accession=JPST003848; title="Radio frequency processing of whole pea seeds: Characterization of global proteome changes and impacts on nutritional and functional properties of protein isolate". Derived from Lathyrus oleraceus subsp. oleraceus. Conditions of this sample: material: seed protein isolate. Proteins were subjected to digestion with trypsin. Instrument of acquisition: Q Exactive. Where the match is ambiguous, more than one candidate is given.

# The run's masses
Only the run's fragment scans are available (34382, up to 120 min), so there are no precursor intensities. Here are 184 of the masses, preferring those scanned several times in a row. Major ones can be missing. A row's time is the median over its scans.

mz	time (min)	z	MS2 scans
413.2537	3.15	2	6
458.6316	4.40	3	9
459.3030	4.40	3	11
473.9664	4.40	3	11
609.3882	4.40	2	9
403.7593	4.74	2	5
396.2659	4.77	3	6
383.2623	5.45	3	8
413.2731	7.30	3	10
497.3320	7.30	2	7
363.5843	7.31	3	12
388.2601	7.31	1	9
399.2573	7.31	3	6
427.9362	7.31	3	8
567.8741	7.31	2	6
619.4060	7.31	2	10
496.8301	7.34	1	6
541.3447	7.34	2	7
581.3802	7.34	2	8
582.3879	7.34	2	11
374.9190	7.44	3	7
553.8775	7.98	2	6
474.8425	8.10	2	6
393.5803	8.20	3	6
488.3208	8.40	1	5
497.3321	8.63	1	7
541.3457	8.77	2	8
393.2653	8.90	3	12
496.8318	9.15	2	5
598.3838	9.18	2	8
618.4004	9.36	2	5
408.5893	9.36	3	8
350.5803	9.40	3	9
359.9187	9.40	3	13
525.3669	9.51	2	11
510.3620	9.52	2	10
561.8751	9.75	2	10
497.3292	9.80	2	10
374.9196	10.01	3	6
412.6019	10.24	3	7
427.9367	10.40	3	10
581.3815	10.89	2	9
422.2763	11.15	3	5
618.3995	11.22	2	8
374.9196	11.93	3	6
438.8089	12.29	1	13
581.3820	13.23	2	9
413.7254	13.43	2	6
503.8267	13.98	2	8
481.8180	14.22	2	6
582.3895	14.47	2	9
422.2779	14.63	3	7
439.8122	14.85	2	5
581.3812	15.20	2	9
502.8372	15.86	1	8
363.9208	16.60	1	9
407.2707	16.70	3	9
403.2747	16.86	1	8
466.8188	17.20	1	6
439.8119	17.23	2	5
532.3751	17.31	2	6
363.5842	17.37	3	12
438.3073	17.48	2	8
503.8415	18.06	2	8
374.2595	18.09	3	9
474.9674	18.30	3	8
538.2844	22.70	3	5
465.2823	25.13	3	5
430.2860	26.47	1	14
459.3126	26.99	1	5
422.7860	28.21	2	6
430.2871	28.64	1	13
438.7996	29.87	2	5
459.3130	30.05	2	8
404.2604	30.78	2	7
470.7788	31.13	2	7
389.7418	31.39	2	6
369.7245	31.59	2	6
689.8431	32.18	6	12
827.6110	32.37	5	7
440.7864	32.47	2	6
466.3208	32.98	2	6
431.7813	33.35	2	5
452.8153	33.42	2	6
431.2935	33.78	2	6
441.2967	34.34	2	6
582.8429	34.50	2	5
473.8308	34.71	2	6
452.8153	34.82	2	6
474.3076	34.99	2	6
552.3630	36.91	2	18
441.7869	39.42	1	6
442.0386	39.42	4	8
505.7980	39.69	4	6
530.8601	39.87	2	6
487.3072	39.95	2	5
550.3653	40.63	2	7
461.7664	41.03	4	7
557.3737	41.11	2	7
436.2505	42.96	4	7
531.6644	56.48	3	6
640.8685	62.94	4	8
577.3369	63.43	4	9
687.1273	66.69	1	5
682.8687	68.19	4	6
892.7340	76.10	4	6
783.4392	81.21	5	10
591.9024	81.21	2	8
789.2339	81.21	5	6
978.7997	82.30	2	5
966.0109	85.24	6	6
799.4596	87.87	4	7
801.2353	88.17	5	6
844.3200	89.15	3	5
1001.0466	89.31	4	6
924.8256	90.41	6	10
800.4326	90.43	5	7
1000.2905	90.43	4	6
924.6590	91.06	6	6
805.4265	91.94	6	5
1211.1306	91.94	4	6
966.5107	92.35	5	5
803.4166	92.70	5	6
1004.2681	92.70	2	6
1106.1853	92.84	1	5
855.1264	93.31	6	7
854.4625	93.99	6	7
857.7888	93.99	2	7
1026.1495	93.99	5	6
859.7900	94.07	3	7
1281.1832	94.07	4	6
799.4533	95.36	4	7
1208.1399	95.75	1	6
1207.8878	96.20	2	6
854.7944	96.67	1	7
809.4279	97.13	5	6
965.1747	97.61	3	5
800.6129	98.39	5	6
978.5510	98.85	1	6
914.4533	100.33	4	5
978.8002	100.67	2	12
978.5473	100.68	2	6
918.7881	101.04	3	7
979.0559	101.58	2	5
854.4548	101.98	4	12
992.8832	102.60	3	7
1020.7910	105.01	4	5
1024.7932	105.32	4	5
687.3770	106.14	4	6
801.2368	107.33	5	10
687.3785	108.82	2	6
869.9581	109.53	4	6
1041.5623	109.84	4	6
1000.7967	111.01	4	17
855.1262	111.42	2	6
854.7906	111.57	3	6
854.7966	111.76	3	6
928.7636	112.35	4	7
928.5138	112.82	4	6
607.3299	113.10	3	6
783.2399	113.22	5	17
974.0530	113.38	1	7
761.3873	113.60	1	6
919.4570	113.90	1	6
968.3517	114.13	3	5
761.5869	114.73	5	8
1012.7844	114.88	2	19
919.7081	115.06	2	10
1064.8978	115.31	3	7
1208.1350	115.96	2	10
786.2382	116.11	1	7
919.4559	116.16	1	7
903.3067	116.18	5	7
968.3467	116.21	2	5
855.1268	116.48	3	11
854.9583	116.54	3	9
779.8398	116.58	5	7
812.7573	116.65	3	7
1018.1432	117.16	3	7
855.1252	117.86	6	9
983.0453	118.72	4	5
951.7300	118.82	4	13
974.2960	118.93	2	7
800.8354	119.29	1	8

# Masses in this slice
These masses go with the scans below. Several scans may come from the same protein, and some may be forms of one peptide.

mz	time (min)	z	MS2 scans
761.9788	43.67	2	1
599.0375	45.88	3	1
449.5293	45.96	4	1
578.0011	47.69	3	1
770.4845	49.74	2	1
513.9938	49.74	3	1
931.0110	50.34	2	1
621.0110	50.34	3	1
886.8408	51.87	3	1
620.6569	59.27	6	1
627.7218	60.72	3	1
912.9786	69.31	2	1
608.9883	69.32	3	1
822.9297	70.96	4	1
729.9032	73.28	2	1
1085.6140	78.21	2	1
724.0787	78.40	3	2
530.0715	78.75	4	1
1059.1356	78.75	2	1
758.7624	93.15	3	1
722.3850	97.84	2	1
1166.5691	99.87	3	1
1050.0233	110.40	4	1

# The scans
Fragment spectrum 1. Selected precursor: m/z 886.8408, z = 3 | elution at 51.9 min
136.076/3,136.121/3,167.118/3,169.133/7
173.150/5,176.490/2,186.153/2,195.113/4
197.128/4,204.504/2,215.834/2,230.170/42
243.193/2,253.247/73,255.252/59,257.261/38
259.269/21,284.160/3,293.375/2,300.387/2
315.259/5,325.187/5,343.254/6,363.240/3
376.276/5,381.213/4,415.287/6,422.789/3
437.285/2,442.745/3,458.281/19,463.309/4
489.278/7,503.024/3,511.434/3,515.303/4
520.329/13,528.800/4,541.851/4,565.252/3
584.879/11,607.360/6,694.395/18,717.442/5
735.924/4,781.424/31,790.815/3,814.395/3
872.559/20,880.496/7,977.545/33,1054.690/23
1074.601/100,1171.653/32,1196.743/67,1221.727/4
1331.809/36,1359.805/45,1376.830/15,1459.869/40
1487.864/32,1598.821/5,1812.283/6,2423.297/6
Best candidate: [TMT6plex]-LDGK[TMT6plex]PLNYQPPPVSSSGSK[TMT6plex]
ID confidence: 0.99
Source protein: Uncharacterized protein (KIW84_070281, A0A9D4VH50)
Peaks accounted for:
y1+	376.276
y2+	463.309
y3+	520.329
y4+	607.360
y5+	694.395
y6+	781.424
y7+	880.496
y8+	977.545
y8++	489.278
y9+	1074.601
y10+	1171.653
b1+	343.254
b2+	458.281
b3+	515.303
b4+	872.559
b6++	541.851
b7+	1196.743
b8+	1359.805
b9+	1487.864
y9-H2O++	528.800
b9-NH3++	735.924
a1+	315.259
a8+	1331.809
a9+	1459.869
int(PP-CO)	167.118
int(PV-CO)	169.133
int(PP)	195.113
int(PV)	197.128
int(PVS)	284.160
int(PLN)	325.187
int(PPVS)	381.213
int(GK[TMT6plex])	415.287
imm(Y)	136.076
cleaved tag	230.170

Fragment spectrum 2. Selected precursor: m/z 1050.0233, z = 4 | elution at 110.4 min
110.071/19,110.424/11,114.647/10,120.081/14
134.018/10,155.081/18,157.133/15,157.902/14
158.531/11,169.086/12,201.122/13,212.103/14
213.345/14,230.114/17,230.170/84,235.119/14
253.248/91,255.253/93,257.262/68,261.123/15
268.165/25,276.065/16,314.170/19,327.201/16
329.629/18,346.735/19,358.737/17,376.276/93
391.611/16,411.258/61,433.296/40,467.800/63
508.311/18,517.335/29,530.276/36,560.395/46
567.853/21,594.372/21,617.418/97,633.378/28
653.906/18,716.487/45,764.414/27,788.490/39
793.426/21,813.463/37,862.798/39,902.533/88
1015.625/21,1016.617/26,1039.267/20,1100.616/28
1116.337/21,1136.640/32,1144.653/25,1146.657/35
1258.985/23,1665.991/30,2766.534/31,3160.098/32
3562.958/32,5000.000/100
Best candidate: [+229.1629]-FVLAGANIMC[+45.9877]PGLTSPGGVLDEEVGAEC[+45.9877]PVAIMAEGK[+229.1629] with an M+1 precursor
ID confidence: 0.90
Source protein: PUA domain-containing protein (KIW84_034784, A0A9D4XZI6)
Peaks accounted for:
y1+	376.276
y2+	433.296
y4+	633.378
y5+	764.414
y9+	1144.653
b6+	788.490
b7+	902.533
b8+	1015.625
b9+	1146.657
int(PGG)	212.103
int(PGL)	268.165
int(GGVL)	327.201
imm(F)	120.081
cleaved tag	230.170

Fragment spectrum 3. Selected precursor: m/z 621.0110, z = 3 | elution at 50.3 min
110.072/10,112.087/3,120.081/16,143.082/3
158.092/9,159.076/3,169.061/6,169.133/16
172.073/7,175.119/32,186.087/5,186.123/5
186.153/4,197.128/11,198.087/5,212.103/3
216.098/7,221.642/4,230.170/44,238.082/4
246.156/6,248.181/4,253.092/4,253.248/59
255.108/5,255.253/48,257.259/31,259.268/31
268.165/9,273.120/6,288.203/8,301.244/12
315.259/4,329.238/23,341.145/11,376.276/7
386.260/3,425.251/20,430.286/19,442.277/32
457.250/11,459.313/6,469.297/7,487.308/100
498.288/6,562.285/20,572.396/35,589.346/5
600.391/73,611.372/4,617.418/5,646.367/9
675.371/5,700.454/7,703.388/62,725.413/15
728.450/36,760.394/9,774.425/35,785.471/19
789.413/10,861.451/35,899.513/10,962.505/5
Best candidate: [TMT6plex]-VTGIQGNTSAGGFPVAR
ID confidence: 0.99
Source protein: Eukaryotic translation initiation factor isoform 4G-1 (KIW84_040287, A0A9D4X4U4)
Peaks accounted for:
y1+	175.119
y2+	246.156
y4+	442.277
y4++	221.642
y5+	589.346
y6+	646.367
y7+	703.388
y8+	774.425
y9+	861.451
y10+	962.505
b1+	329.238
b2+	430.286
b3+	487.308
b4+	600.391
b5+	728.450
b6+	785.471
b7+	899.513
y1-NH3+	158.092
y4-NH3+	425.251
b3-H2O+	469.297
a1+	301.244
a3+	459.313
a4+	572.396
a5+	700.454
int(TG)	159.076
int(PV-CO)	169.133
int(GN)	172.073
int(QG)	186.087
int(PV)	197.128
int(NT-H2O)	198.087
int(NT)	216.098
int(GNT-H2O)	255.108
int(PVA)	268.165
int(GNT)	273.120
imm(R-NH3)	112.087
imm(F)	120.081
cleaved tag	230.170

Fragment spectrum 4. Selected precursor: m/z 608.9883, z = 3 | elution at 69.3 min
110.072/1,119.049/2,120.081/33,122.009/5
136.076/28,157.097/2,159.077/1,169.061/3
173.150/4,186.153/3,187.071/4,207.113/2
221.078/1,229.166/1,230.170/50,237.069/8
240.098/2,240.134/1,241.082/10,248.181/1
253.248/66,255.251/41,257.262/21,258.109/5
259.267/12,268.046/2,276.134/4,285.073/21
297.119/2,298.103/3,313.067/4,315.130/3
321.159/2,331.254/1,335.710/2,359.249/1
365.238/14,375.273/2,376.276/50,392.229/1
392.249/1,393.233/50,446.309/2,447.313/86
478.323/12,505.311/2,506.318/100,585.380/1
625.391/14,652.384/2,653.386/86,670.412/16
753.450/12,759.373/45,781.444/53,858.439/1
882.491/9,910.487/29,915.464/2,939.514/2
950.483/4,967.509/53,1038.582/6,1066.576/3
Best candidate: [+229.1629]-YLFQEGVC[+45.9877]YAK[+229.1629]
ID confidence: 0.90
Source protein: 40S ribosomal protein S10-A (KIW84_025367, A0A9D4YMM7)
Peaks accounted for:
y1+	376.276
y2+	447.313
y4+	759.373
y5+	858.439
y6+	915.464
b1+	393.233
b2+	506.318
b3+	653.386
b4+	781.444
b5+	910.487
b6+	967.509
b7+	1066.576
y1-NH3+	359.249
b6-NH3+	950.483
a1+	365.238
a2+	478.323
a3+	625.391
a4+	753.450
a5+	882.491
a6+	939.514
a7+	1038.582
int(GV)	157.097
int(EG-CO)	159.077
int(EG-H2O)	169.061
int(EG)	187.071
int(QE-H2O)	240.098
int(QE)	258.109
int(FQ)	276.134
int(C[+45.9877]Y-CO)	285.073
int(QEG-H2O)	297.119
int(C[+45.9877]Y)	313.067
int(QEG)	315.130
imm(F)	120.081
imm(Y)	136.076
cleaved tag	230.170

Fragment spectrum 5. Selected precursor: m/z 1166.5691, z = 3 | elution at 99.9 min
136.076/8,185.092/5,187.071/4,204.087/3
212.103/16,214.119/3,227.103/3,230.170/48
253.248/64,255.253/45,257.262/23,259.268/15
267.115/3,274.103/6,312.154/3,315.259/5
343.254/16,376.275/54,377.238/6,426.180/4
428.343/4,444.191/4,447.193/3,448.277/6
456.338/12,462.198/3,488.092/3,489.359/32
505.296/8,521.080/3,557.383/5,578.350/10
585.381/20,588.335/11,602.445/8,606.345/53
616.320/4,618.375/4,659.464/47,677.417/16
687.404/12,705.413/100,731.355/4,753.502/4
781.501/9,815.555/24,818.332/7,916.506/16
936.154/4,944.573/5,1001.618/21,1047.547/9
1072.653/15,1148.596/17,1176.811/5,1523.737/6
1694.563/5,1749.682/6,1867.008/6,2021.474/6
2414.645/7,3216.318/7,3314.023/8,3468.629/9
Best candidate: [+229.1629]-FAGTVPNMTTTGDLESMC[+45.9877]MYAGEGVGLIK[+229.1629]
ID confidence: 0.90
Source protein: Uncharacterized protein (KIW84_053655, A0A9D5AJ26)
Peaks accounted for:
y1+	376.275
y2+	489.359
y3+	602.445
y4+	659.464
y6+	815.555
y8+	1001.618
y9+	1072.653
b1+	377.238
b2+	448.277
b3+	505.296
b4+	606.345
b5+	705.413
b7+	916.506
b8+	1047.547
b9+	1148.596
b4-H2O+	588.335
b5-H2O+	687.404
a4+	578.350
a5+	677.417
int(GE)	187.071
int(PN)	212.103
int(GVG)	214.119
int(TGD)	274.103
int(PNMT)	444.191
imm(Y)	136.076
cleaved tag	230.170

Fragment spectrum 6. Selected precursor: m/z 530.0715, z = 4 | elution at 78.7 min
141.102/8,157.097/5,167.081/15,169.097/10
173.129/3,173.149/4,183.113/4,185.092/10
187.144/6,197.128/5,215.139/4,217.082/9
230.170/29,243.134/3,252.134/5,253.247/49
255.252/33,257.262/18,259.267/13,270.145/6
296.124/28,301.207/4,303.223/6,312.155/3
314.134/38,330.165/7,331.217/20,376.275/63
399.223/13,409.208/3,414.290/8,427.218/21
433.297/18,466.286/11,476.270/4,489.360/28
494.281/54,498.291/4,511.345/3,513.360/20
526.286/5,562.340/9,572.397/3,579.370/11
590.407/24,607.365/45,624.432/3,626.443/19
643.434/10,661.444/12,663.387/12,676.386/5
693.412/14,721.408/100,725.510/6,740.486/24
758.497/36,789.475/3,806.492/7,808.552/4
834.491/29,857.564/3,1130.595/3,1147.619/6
Best candidate: [TMT6plex]-TYLNLPSEIVPATLK[TMT6plex]
ID confidence: 0.99
Source protein: 40S ribosomal protein S10-A (KIW84_025367, A0A9D4YMM7)
Peaks accounted for:
y1+	376.275
y2+	489.360
y3+	590.407
y4+	661.444
y5+	758.497
y6+	857.564
b1+	331.217
b2+	494.281
b3+	607.365
b4+	721.408
b5+	834.491
b8+	1147.619
y3-H2O+	572.397
y4-H2O+	643.434
y5-H2O+	740.486
b2-H2O+	476.270
b8-NH3+	1130.595
a1+	303.223
a2+	466.286
a3+	579.370
a4+	693.412
a5+	806.492
int(PA-CO)	141.102
int(PS-CO)	157.097
int(PS-H2O)	167.081
int(PA)	169.097
int(PS)	185.092
int(TL-CO)	187.144
int(VP)	197.128
int(TL)	215.139
int(SE)	217.082
int(EI)	243.134
int(PAT-H2O)	252.134
int(PAT)	270.145
int(PSE-H2O)	296.124
int(SEI-H2O)	312.155
int(PSE)	314.134
int(SEI)	330.165
int(LPSE)	427.218
int(PSEIV)	526.286
cleaved tag	230.170

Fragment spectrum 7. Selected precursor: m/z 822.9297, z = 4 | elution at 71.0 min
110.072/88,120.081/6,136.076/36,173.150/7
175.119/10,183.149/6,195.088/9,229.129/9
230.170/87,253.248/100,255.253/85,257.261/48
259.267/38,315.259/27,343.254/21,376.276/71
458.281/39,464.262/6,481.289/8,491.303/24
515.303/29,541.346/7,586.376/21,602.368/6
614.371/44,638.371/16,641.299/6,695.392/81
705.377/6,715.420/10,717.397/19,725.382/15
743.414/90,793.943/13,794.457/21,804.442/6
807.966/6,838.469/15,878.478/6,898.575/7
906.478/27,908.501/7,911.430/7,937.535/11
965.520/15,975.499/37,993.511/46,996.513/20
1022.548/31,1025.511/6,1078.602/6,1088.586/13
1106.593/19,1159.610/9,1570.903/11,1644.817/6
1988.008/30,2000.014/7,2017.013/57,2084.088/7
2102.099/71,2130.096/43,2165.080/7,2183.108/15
Best candidate: [+229.1629]-LDGVEYSLPLNRPPC[+45.9877]SLHGGNVGFDK[+229.1629]
ID confidence: 0.90
Source protein: Aldose 1-epimerase (KIW84_010805, A0A9D4YN18)
Peaks accounted for:
y1+	376.276
y2+	491.303
y3+	638.371
y4+	695.392
y5+	794.457
y6+	908.501
y7+	965.520
y8+	1022.548
y9+	1159.610
y18+	2183.108
b1+	343.254
b2+	458.281
b3+	515.303
b4+	614.371
b5+	743.414
b6+	906.478
b7+	993.511
b8+	1106.593
b12++	793.943
b16+	2017.013
b17+	2130.096
y18-H2O+	2165.080
b7-H2O+	975.499
b8-H2O+	1088.586
a1+	315.259
a4+	586.376
a5+	715.420
a6+	878.478
a8+	1078.602
a17+	2102.099
int(HG)	195.088
int(PLNR)	481.289
imm(H)	110.072
imm(F)	120.081
imm(Y)	136.076
cleaved tag	230.170

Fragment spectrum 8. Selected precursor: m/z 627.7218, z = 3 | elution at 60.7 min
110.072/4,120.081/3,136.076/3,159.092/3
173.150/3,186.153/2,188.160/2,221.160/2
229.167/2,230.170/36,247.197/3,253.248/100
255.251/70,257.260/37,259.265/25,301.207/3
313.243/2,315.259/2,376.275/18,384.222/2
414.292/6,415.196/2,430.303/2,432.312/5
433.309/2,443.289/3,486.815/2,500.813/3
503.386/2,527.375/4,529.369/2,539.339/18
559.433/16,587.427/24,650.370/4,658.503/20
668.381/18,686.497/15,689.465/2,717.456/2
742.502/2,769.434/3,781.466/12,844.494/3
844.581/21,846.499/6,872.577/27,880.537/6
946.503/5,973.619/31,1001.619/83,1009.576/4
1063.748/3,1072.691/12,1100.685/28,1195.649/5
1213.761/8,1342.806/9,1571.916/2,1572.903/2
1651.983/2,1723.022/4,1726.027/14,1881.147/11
Best candidate: [TMT6plex]-K[TMT6plex]VWEVIEYK[TMT6plex]
ID confidence: 0.99
Source protein: Aldose 1-epimerase (KIW84_010805, A0A9D4YN18)
Peaks accounted for:
y1+	376.275
y2+	539.339
y3+	668.381
y4+	781.466
y5+	880.537
y6+	1009.576
y7+	1195.649
b1+	587.427
b2+	686.497
b3+	872.577
b4+	1001.619
b5+	1100.685
b6+	1213.761
b7+	1342.806
y3-H2O+	650.370
a1+	559.433
a2+	658.503
a3+	844.581
a4+	973.619
a5+	1072.691
precursor+	1881.147
int(VWE)	415.196
imm(Y)	136.076
imm(W)	159.092
cleaved tag	230.170

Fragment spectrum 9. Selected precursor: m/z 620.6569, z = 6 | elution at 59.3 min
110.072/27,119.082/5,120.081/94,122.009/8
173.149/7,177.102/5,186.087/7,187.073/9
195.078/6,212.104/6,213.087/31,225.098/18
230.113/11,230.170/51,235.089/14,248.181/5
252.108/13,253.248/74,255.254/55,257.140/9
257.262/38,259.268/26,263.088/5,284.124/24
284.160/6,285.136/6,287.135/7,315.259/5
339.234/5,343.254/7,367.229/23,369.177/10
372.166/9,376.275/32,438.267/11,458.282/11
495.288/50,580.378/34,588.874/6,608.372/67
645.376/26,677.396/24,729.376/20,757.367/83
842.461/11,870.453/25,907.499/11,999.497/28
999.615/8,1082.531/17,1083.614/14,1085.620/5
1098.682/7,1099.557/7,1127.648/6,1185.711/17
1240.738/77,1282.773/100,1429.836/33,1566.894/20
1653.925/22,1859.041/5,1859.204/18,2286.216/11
Best candidate: [+229.1629]-HAGLC[+45.9877]LETQGFPDAVNHSHFPSVVVRPGDK[+229.1629]
ID confidence: 0.90
Source protein: Aldose 1-epimerase (KIW84_010805, A0A9D4YN18)
Peaks accounted for:
y1+	376.275
y4+	645.376
y7+	999.615
y8+	1098.682
y9+	1185.711
y10+	1282.773
y11+	1429.836
y12+	1566.894
y13+	1653.925
b1+	367.229
b2+	438.267
b3+	495.288
b4+	608.372
b5+	757.367
b6+	870.453
b7+	999.497
b8-H2O+	1082.531
a1+	339.234
a4+	580.378
a5+	729.376
a6+	842.461
int(QG)	186.087
int(TQ-H2O)	212.104
int(PD)	213.087
int(HS)	225.098
int(TQ)	230.113
int(NH)	252.108
int(HF-CO)	257.140
int(LC[+45.9877])	263.088
int(PDA)	284.124
int(PSV)	284.160
int(HF)	285.136
int(TQG)	287.135
int(SHF)	372.166
imm(H)	110.072
imm(F)	120.081
cleaved tag	230.170

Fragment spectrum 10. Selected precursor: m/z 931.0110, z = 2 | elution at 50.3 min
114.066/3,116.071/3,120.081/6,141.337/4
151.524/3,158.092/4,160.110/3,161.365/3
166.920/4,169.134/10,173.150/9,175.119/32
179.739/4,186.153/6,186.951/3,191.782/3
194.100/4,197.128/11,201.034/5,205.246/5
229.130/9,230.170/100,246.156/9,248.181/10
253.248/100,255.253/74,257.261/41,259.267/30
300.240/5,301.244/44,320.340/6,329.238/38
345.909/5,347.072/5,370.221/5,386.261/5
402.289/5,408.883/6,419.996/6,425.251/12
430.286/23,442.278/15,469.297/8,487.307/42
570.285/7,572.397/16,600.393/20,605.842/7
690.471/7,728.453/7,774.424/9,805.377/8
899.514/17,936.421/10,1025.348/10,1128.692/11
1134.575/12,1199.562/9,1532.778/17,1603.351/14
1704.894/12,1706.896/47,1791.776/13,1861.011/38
Same neutral mass as scan 3, at another charge and at about the same time. The peaks in common include that scan's b3+, b4+, b5+, b7+, y1+, y2+, y4+ and y8+.
Best candidate: [TMT6plex]-VTGIQGNTSAGGFPVAR
ID confidence: 0.99
Source protein: Eukaryotic translation initiation factor isoform 4G-1 (KIW84_040287, A0A9D4X4U4)
Peaks accounted for:
y1+	175.119
y2+	246.156
y4+	442.278
y8+	774.424
y16+	1532.778
b1+	329.238
b2+	430.286
b3+	487.307
b4+	600.393
b5+	728.453
b7+	899.514
y1-NH3+	158.092
y2-NH3+	229.130
y4-NH3+	425.251
b3-H2O+	469.297
a1+	301.244
a2+	402.289
a4+	572.397
precursor+	1861.011
imm(F)	120.081
cleaved tag	230.170

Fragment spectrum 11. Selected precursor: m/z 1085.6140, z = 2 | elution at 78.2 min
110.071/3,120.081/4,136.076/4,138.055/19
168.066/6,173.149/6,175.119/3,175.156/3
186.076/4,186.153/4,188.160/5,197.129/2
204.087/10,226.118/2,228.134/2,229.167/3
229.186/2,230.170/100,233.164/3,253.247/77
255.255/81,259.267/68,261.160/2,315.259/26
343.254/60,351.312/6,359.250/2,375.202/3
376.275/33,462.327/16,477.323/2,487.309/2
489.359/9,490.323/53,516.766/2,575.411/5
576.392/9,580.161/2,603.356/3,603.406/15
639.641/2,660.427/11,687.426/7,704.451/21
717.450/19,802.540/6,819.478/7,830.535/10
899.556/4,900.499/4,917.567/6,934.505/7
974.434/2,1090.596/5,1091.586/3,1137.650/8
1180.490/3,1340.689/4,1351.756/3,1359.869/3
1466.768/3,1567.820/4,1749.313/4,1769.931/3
Best candidate: [TMT6plex]-LFIGGLSYGVDDQSLK[TMT6plex]
ID confidence: 0.99
Source protein: Glycine-rich RNA-binding protein (KIW84_052975, P93486)
Peaks accounted for:
y1+	376.275
y2+	489.359
y3+	576.392
y4+	704.451
y5+	819.478
y6+	934.505
y8+	1090.596
y10+	1340.689
y13+	1567.820
b1+	343.254
b2+	490.323
b3+	603.406
b4+	660.427
b5+	717.450
b6+	830.535
b7+	917.567
b9+	1137.650
b11+	1351.756
b12+	1466.768
y1-NH3+	359.250
y4-NH3+	687.426
b7-H2O+	899.556
a1+	315.259
a2+	462.327
a3+	575.411
a6+	802.540
int(IGG)	228.134
int(FI-CO)	233.164
int(FI)	261.160
int(FIGG)	375.202
imm(F)	120.081
imm(Y)	136.076
cleaved tag	230.170

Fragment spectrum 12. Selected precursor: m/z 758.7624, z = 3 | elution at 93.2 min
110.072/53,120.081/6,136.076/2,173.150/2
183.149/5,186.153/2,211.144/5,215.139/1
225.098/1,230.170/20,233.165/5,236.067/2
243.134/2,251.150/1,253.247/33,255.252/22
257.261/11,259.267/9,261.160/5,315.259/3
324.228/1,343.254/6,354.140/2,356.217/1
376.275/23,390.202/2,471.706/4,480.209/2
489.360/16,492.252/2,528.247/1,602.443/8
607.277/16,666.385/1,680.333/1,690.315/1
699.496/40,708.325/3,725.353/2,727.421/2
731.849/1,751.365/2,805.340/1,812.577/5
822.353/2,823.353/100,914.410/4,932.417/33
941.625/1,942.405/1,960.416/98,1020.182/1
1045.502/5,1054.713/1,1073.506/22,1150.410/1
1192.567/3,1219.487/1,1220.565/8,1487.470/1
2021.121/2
Best candidate: [+229.1629]-IC[+45.9877]DTDHLFLELPLLK[+229.1629]
ID confidence: 0.90
Source protein: methionine--tRNA ligase (KIW84_073848, A0A9D4ZZL0)
Peaks accounted for:
y1+	376.275
y2+	489.360
y3+	602.443
y4+	699.496
y5+	812.577
y6+	941.625
y7+	1054.713
b1+	343.254
b2+	492.252
b3+	607.277
b4+	708.325
b5+	823.353
b6+	960.416
b8+	1220.565
b10++	731.849
b4-H2O+	690.315
b5-H2O+	805.340
b6-H2O+	942.405
b6-H2O++	471.706
b7-H2O++	528.247
a1+	315.259
a4+	680.333
a6+	932.417
a8+	1192.567
int(LP-CO)	183.149
int(LP)	211.144
int(LE-CO)	215.139
int(LF-CO)	233.165
int(LE)	243.134
int(HL)	251.150
int(LF)	261.160
int(LPL)	324.228
int(TDH)	354.140
int(LEL)	356.217
int(FLE)	390.202
imm(H)	110.072
imm(F)	120.081
cleaved tag	230.170

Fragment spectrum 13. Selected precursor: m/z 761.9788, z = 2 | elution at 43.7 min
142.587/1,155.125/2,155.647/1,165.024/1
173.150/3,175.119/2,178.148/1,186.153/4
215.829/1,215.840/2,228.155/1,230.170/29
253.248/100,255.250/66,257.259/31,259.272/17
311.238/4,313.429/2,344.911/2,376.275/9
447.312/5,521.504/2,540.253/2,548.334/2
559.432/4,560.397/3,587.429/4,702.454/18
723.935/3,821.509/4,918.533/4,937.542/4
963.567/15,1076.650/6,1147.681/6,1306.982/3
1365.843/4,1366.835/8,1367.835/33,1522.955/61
Best candidate: [TMT6plex]-K[TMT6plex]DFNLAK[TMT6plex]
ID confidence: 0.98
Source protein: 40S ribosomal protein S10-A (KIW84_025367, A0A9D4YMM7)
Peaks accounted for:
y1+	376.275
y2+	447.312
y3+	560.397
y5+	821.509
b1+	587.429
b2+	702.454
b4+	963.567
b5+	1076.650
b6+	1147.681
y6-H2O+	918.533
a1+	559.432
precursor+	1522.955
cleaved tag	230.170

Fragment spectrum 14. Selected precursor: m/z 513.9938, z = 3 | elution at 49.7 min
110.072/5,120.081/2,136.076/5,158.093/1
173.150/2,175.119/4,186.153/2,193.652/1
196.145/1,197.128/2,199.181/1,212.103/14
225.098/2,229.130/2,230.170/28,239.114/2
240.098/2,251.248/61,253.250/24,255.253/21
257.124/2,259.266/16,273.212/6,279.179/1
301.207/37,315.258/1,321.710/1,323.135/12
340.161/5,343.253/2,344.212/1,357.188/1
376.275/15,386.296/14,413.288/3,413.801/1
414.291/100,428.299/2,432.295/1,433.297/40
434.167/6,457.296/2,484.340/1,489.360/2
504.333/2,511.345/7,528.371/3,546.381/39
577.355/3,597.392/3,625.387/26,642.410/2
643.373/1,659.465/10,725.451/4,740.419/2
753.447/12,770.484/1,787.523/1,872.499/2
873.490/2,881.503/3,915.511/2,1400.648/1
Best candidate: [TMT6plex]-AIPNQQIIGK[TMT6plex]
ID confidence: 0.99
Source protein: Multiprotein-bridging factor 1b (KIW84_073652, A0A9D4VPH8)
Peaks accounted for:
y1+	376.275
y2+	433.297
y3+	546.381
y4+	659.465
y5+	787.523
b1+	301.207
b2+	414.291
b3+	511.345
b4+	625.387
b5+	753.447
b6+	881.503
y3-H2O+	528.371
a1+	273.212
a2+	386.296
a4+	597.392
a5+	725.451
precursor++	770.484
int(PN)	212.103
int(QQ-CO)	229.130
int(QQ)	257.124
int(PNQ)	340.161
cleaved tag	230.170

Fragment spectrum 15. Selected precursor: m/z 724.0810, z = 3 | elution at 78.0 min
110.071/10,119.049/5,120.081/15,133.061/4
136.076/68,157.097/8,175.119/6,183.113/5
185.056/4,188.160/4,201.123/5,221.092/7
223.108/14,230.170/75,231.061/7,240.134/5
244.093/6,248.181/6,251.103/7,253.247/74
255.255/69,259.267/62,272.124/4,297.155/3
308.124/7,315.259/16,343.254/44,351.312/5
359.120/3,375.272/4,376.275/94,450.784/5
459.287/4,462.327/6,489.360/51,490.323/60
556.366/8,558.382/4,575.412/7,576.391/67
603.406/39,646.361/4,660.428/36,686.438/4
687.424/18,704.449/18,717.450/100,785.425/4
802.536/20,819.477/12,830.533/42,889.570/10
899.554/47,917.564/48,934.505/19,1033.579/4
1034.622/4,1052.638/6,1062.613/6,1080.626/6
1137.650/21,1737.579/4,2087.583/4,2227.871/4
Same neutral mass as scan 11, in a different charge state and at about the same time. The peaks in common include scan 11's b7+, b9+, y1+, y2+, y3+, y4+, y5+ and y6+.
Best candidate: [TMT6plex]-LFIGGLSYGVDDQSLK[TMT6plex]
ID confidence: 0.99
Source protein: Glycine-rich RNA-binding protein (KIW84_052975, P93486)
Peaks accounted for:
y1+	376.275
y2+	489.360
y3+	576.391
y4+	704.449
y5+	819.477
y6+	934.505
y7+	1033.579
b1+	343.254
b2+	490.323
b3+	603.406
b4+	660.428
b5+	717.450
b6+	830.533
b7+	917.564
b8+	1080.626
b9+	1137.650
y3-H2O+	558.382
y4-H2O+	686.438
y4-NH3+	687.424
b7-H2O+	899.554
b8-H2O+	1062.613
a1+	315.259
a2+	462.327
a3+	575.412
a6+	802.536
a7+	889.570
a8+	1052.638
int(GV)	157.097
int(LS-H2O)	183.113
int(LS)	201.123
int(YG)	221.092
int(SY-CO)	223.108
int(DD)	231.061
int(DQ)	244.093
int(SY)	251.103
int(GVD)	272.124
int(SYG)	308.124
int(DDQ)	359.120
imm(F)	120.081
imm(Y)	136.076
cleaved tag	230.170

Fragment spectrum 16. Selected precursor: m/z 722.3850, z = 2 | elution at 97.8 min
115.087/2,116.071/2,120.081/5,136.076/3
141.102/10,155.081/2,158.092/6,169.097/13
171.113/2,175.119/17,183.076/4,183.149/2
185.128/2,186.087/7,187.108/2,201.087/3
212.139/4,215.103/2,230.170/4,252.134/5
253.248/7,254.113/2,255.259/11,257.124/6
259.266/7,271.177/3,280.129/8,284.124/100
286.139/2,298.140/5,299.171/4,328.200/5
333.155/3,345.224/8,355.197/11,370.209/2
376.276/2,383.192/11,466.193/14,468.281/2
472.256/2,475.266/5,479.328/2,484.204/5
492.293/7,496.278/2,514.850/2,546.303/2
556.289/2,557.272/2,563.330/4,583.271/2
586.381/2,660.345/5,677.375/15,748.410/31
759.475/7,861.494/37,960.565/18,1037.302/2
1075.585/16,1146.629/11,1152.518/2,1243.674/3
Best candidate: unassigned

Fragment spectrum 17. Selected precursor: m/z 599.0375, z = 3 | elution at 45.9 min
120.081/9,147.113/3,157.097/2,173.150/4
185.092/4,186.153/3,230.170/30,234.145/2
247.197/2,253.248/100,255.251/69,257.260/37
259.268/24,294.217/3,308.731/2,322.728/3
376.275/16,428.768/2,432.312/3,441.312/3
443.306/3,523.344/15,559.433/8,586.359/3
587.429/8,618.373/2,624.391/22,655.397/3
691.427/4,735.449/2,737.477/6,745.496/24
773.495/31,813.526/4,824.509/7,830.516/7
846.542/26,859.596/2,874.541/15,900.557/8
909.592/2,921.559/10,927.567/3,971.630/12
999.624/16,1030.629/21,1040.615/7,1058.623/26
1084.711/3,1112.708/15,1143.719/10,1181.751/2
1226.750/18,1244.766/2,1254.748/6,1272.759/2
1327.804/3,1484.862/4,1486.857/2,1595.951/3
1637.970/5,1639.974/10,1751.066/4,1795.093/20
Best candidate: [TMT6plex]-K[TMT6plex]GETPSITFK[TMT6plex]
ID confidence: 0.99
Source protein: Aldose 1-epimerase (KIW84_010805, A0A9D4YN18)
Peaks accounted for:
y1+	376.275
y2+	523.344
y3+	624.391
y4+	737.477
y5+	824.509
y6+	921.559
b1+	587.429
b1++	294.217
b2++	322.728
b3+	773.495
b4+	874.541
b6+	1058.623
b7++	586.359
b8+	1272.759
b4-H2O++	428.768
b6-H2O+	1040.615
b8-H2O+	1254.748
a1+	559.433
a3+	745.496
a4+	846.542
a6+	1030.629
a8+	1244.766
precursor+	1795.093
imm(F)	120.081
cleaved tag	230.170

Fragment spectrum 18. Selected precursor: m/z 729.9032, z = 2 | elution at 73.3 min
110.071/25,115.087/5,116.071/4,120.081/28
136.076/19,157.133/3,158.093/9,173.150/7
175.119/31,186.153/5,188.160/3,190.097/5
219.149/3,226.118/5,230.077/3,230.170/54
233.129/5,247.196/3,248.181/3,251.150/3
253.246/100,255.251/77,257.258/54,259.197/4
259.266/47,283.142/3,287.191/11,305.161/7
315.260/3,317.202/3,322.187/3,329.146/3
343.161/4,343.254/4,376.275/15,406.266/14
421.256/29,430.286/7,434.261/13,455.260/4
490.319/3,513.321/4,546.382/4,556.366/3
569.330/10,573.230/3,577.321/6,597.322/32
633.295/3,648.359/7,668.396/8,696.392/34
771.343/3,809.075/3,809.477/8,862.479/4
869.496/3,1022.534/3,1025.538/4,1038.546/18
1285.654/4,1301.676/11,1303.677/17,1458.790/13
Best candidate: [TMT6plex]-GFYVLNDVFR
ID confidence: 0.98
Source protein: Uncharacterized protein (KIW84_073440, A0A9D4VQ33)
Peaks accounted for:
y1+	175.119
y2+	322.187
y3+	421.256
y7+	862.479
y8+	1025.538
b1+	287.191
b2+	434.261
b3+	597.322
b4+	696.392
b5+	809.477
b7+	1038.546
y1-NH3+	158.093
y2-NH3+	305.161
y5-NH3+	633.295
a1+	259.197
a2+	406.266
a3+	569.330
a4+	668.396
precursor+	1458.790
int(NDV)	329.146
int(LND)	343.161
imm(F)	120.081
imm(Y)	136.076
cleaved tag	230.170

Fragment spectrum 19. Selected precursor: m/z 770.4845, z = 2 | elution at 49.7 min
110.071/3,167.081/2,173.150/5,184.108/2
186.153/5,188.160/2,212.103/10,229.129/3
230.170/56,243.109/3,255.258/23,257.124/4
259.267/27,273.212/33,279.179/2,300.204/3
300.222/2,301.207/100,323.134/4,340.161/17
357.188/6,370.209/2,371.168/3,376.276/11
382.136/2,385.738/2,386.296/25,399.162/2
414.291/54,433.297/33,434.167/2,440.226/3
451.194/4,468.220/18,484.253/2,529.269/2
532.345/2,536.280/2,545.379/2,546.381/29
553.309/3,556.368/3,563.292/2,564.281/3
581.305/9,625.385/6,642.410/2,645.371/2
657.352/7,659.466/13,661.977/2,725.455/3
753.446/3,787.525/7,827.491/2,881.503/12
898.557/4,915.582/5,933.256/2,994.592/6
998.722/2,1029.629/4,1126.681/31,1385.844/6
The same neutral mass as scan 14, in a different charge state and at about the same time. Recurring here: scan 14's b4+, b5+, b6+, y1+, y2+, y3+, y4+ and y5+.
Best candidate: [TMT6plex]-AIPNQQIIGK[TMT6plex]
ID confidence: 0.99
Source protein: Multiprotein-bridging factor 1b (KIW84_073652, A0A9D4VPH8)
Peaks accounted for:
y1+	376.276
y2+	433.297
y3+	546.381
y4+	659.466
y5+	787.525
y6+	915.582
y7+	1029.629
y8+	1126.681
b1+	301.207
b2+	414.291
b4+	625.385
b5+	753.446
b6+	881.503
b7+	994.592
y6-NH3+	898.557
a1+	273.212
a2+	386.296
a5+	725.455
int(PN-CO)	184.108
int(PN)	212.103
int(QQ-CO)	229.129
int(NQ)	243.109
int(QQ)	257.124
int(PNQ)	340.161
int(QQI)	370.209
int(NQQ)	371.168
int(PNQQ)	468.220
int(NQQI)	484.253
int(PNQQI)	581.305
cleaved tag	230.170

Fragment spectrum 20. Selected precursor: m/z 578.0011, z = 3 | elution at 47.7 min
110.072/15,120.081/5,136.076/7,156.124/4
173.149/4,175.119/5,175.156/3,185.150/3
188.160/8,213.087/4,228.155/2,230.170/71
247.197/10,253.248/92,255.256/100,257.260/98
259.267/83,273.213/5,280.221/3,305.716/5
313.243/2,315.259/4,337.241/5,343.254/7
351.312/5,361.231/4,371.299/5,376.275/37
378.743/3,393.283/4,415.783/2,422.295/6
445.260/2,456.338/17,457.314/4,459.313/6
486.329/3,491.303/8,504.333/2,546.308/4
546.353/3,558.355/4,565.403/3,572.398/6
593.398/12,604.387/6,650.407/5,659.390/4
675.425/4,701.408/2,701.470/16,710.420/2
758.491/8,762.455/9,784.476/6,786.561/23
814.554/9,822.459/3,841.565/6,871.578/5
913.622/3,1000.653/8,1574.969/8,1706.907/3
Best candidate: [TMT6plex]-LLHQYPDIM[Oxidation]K[TMT6plex]
ID confidence: 0.90
Source protein: PUA domain-containing protein (KIW84_034784, A0A9D4XZI6)
Peaks accounted for:
y1+	376.275
b1+	343.254
b2+	456.338
b3+	593.398
b4++	361.231
y2-CH4SO+	459.313
y3-CH4SO+	572.398
y5-CH4SO+	784.476
a1+	315.259
a3+	565.403
imm(H)	110.072
imm(Y)	136.076
cleaved tag	230.170

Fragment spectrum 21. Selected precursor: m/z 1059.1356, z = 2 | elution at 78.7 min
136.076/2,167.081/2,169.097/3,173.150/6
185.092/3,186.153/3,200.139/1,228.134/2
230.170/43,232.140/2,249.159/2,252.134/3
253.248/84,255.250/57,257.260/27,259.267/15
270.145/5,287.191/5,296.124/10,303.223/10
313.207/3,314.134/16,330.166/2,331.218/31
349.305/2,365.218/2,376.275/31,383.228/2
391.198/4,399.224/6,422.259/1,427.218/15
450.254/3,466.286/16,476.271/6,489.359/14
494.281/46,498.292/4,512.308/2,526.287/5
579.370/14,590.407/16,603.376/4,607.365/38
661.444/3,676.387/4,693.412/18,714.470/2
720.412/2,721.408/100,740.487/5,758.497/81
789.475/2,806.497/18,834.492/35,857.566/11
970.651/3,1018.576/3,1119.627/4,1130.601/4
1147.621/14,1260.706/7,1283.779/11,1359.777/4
Same neutral mass as scan 6, at another charge and at about the same time. Recurring here: scan 6's b5+, b8+, y1+, y2+, y3+, y4+, y5+ and y6+.
Best candidate: [TMT6plex]-TYLNLPSEIVPATLK[TMT6plex]
ID confidence: 0.99
Source protein: 40S ribosomal protein S10-A (KIW84_025367, A0A9D4YMM7)
Peaks accounted for:
y1+	376.275
y2+	489.359
y3+	590.407
y4+	661.444
y5+	758.497
y6+	857.566
y7+	970.651
y10+	1283.779
b1+	331.218
b2+	494.281
b3+	607.365
b4+	721.408
b5+	834.492
b7+	1018.576
b8+	1147.621
b9+	1260.706
b10+	1359.777
y5-H2O+	740.487
b2-H2O+	476.271
b8-NH3+	1130.601
a1+	303.223
a2+	466.286
a3+	579.370
a4+	693.412
a5+	806.497
a8+	1119.627
int(PS-H2O)	167.081
int(PA)	169.097
int(PS)	185.092
int(LN-CO)	200.139
int(LN)	228.134
int(PAT-H2O)	252.134
int(PAT)	270.145
int(PSE-H2O)	296.124
int(PSE)	314.134
int(SEI)	330.166
int(PATL)	383.228
int(YLN)	391.198
int(LPSE)	427.218
int(PSEIV)	526.287
imm(Y)	136.076
cleaved tag	230.170

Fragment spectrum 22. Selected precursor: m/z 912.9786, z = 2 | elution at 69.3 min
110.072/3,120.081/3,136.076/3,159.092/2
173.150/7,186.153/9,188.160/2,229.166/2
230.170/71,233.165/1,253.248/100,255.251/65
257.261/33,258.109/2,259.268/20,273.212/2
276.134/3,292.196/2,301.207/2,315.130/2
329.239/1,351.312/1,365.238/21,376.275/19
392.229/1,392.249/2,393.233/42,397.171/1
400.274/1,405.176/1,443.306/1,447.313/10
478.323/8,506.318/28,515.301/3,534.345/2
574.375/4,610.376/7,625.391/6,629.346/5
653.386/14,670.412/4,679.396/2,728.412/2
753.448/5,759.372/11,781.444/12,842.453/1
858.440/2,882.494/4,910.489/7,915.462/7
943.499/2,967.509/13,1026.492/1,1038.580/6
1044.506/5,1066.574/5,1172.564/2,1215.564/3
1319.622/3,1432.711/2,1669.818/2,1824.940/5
The same neutral mass as scan 4, in a different charge state and at about the same time. Shared peaks include scan 4's b5+, b6+, b7+, y1+, y2+, y4+, y5+ and y6+.
Best candidate: [+229.1629]-YLFQEGVC[+45.9877]YAK[+229.1629]
ID confidence: 0.90
Source protein: 40S ribosomal protein S10-A (KIW84_025367, A0A9D4YMM7)
Peaks accounted for:
y1+	376.275
y2+	447.313
y3+	610.376
y4+	759.372
y5+	858.440
y6+	915.462
y7+	1044.506
y8+	1172.564
y9+	1319.622
y10+	1432.711
b1+	393.233
b2+	506.318
b3+	653.386
b4+	781.444
b5+	910.489
b6+	967.509
b7+	1066.574
b8+	1215.564
y7-H2O+	1026.492
a1+	365.238
a2+	478.323
a3+	625.391
a4+	753.448
a5+	882.494
a7+	1038.580
precursor+	1824.940
int(QEG)	315.130
int(FQE)	405.176
imm(F)	120.081
imm(Y)	136.076
cleaved tag	230.170
Apparently also in the isolation window: [TMT6plex]-AVDNVNTIIAPALIGK[TMT6plex]DPTK[TMT6plex]/3 at m/z 913.22, with b2+ 400.274, b3+ 515.301, y3+ 574.375, b4+ 629.346, b5+ 728.412, b6+ 842.453, b7+ 943.499

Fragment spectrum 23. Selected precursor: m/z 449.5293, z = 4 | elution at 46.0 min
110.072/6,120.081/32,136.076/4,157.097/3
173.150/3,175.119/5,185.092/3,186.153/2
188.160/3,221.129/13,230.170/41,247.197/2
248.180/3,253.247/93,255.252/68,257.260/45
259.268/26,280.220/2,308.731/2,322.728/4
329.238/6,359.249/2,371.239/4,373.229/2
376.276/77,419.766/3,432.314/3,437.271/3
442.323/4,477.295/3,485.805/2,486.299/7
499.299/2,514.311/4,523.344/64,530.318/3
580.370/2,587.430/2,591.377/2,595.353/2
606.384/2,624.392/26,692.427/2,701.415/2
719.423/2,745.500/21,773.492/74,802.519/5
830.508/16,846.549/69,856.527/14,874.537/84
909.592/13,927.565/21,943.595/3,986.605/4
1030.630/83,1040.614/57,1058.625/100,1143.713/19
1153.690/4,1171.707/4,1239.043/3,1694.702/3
Same neutral mass as scan 17, at another charge and at about the same time. Shared peaks include scan 17's b1+, b2++, b3+, b4+, b6+, y1+, y2+ and y3+.
Best candidate: [TMT6plex]-K[TMT6plex]GETPSITFK[TMT6plex]
ID confidence: 0.99
Source protein: Aldose 1-epimerase (KIW84_010805, A0A9D4YN18)
Peaks accounted for:
y1+	376.276
y2+	523.344
y3+	624.392
b1+	587.430
b2++	322.728
b3+	773.492
b4+	874.537
b5++	486.299
b6+	1058.625
b7+	1171.707
y1-NH3+	359.249
y3-H2O+	606.384
b4-H2O+	856.527
b5-H2O++	477.295
b6-H2O+	1040.614
b7-H2O+	1153.690
b9-H2O++	701.415
a3+	745.500
a4+	846.549
a6+	1030.630
a7+	1143.713
int(PS-CO)	157.097
int(PS)	185.092
imm(F)	120.081
cleaved tag	230.170

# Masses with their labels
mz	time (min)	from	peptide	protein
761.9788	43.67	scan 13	[TMT6plex]-K[TMT6plex]DFNLAK[TMT6plex]	40S ribosomal protein S10-A (A0A9D4YMM7)
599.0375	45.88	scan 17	[TMT6plex]-K[TMT6plex]GETPSITFK[TMT6plex]	Aldose 1-epimerase (A0A9D4YN18)
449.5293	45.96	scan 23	[TMT6plex]-K[TMT6plex]GETPSITFK[TMT6plex]	Aldose 1-epimerase (A0A9D4YN18)
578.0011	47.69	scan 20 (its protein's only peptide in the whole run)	[TMT6plex]-LLHQYPDIM[Oxidation]K[TMT6plex]	PUA domain-containing protein (A0A9D4XZI6) (rests on one peptide)
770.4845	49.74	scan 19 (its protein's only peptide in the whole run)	[TMT6plex]-AIPNQQIIGK[TMT6plex]	Multiprotein-bridging factor 1b (A0A9D4VPH8) (rests on one peptide)
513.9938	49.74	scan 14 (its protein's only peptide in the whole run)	[TMT6plex]-AIPNQQIIGK[TMT6plex]	Multiprotein-bridging factor 1b (A0A9D4VPH8) (rests on one peptide)
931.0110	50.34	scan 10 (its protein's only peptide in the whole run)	[TMT6plex]-VTGIQGNTSAGGFPVAR	Eukaryotic translation initiation factor isoform 4G-1 (A0A9D4X4U4) (rests on one peptide)
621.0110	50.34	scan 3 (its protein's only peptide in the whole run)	[TMT6plex]-VTGIQGNTSAGGFPVAR	Eukaryotic translation initiation factor isoform 4G-1 (A0A9D4X4U4) (rests on one peptide)
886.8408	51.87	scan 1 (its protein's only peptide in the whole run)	[TMT6plex]-LDGK[TMT6plex]PLNYQPPPVSSSGSK[TMT6plex]	Uncharacterized protein (A0A9D4VH50) (rests on one peptide)
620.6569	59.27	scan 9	[+229.1629]-HAGLC[+45.9877]LETQGFPDAVNHSHFPSVVVRPGDK[+229.1629]	Aldose 1-epimerase (A0A9D4YN18)
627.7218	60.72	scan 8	[TMT6plex]-K[TMT6plex]VWEVIEYK[TMT6plex]	Aldose 1-epimerase (A0A9D4YN18)
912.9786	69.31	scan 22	[+229.1629]-YLFQEGVC[+45.9877]YAK[+229.1629]	40S ribosomal protein S10-A (A0A9D4YMM7)
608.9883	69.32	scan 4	[+229.1629]-YLFQEGVC[+45.9877]YAK[+229.1629]	40S ribosomal protein S10-A (A0A9D4YMM7)
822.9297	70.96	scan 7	[+229.1629]-LDGVEYSLPLNRPPC[+45.9877]SLHGGNVGFDK[+229.1629]	Aldose 1-epimerase (A0A9D4YN18)
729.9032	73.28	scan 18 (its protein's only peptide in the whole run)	[TMT6plex]-GFYVLNDVFR	Uncharacterized protein (A0A9D4VQ33) (rests on one peptide)
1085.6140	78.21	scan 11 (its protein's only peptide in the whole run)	[TMT6plex]-LFIGGLSYGVDDQSLK[TMT6plex]	Glycine-rich RNA-binding protein (P93486) (rests on one peptide)
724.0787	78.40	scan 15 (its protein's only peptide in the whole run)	[TMT6plex]-LFIGGLSYGVDDQSLK[TMT6plex]	Glycine-rich RNA-binding protein (P93486) (rests on one peptide)
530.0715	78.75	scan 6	[TMT6plex]-TYLNLPSEIVPATLK[TMT6plex]	40S ribosomal protein S10-A (A0A9D4YMM7)
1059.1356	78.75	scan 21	[TMT6plex]-TYLNLPSEIVPATLK[TMT6plex]	40S ribosomal protein S10-A (A0A9D4YMM7)
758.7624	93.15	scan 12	[+229.1629]-IC[+45.9877]DTDHLFLELPLLK[+229.1629]	methionine--tRNA ligase (A0A9D4ZZL0)
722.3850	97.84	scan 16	no label	-
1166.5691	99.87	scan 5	[+229.1629]-FAGTVPNMTTTGDLESMC[+45.9877]MYAGEGVGLIK[+229.1629]	Uncharacterized protein (A0A9D5AJ26)
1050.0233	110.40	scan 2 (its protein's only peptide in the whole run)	[+229.1629]-FVLAGANIMC[+45.9877]PGLTSPGGVLDEEVGAEC[+45.9877]PVAIMAEGK[+229.1629] with an M+1 precursor	PUA domain-containing protein (A0A9D4XZI6) (rests on one peptide)

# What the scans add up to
- Scans 2 and 20: 2 peptides of PUA domain-containing protein (KIW84_034784, A0A9D4XZI6). These scans cover residues 118-127 and 138-174 of its 216 residues.
- Scans 4, 6, 13, 21 and 22: 3 peptides of 40S ribosomal protein S10-A (KIW84_025367, A0A9D4YMM7). These scans cover residues 40-57 and 104-118 of its 208 residues.
- Scans 7, 8, 9, 17 and 23: 4 peptides of Aldose 1-epimerase (KIW84_010805, A0A9D4YN18). These scans cover residues 80-124 and 294-323 of its 335 residues.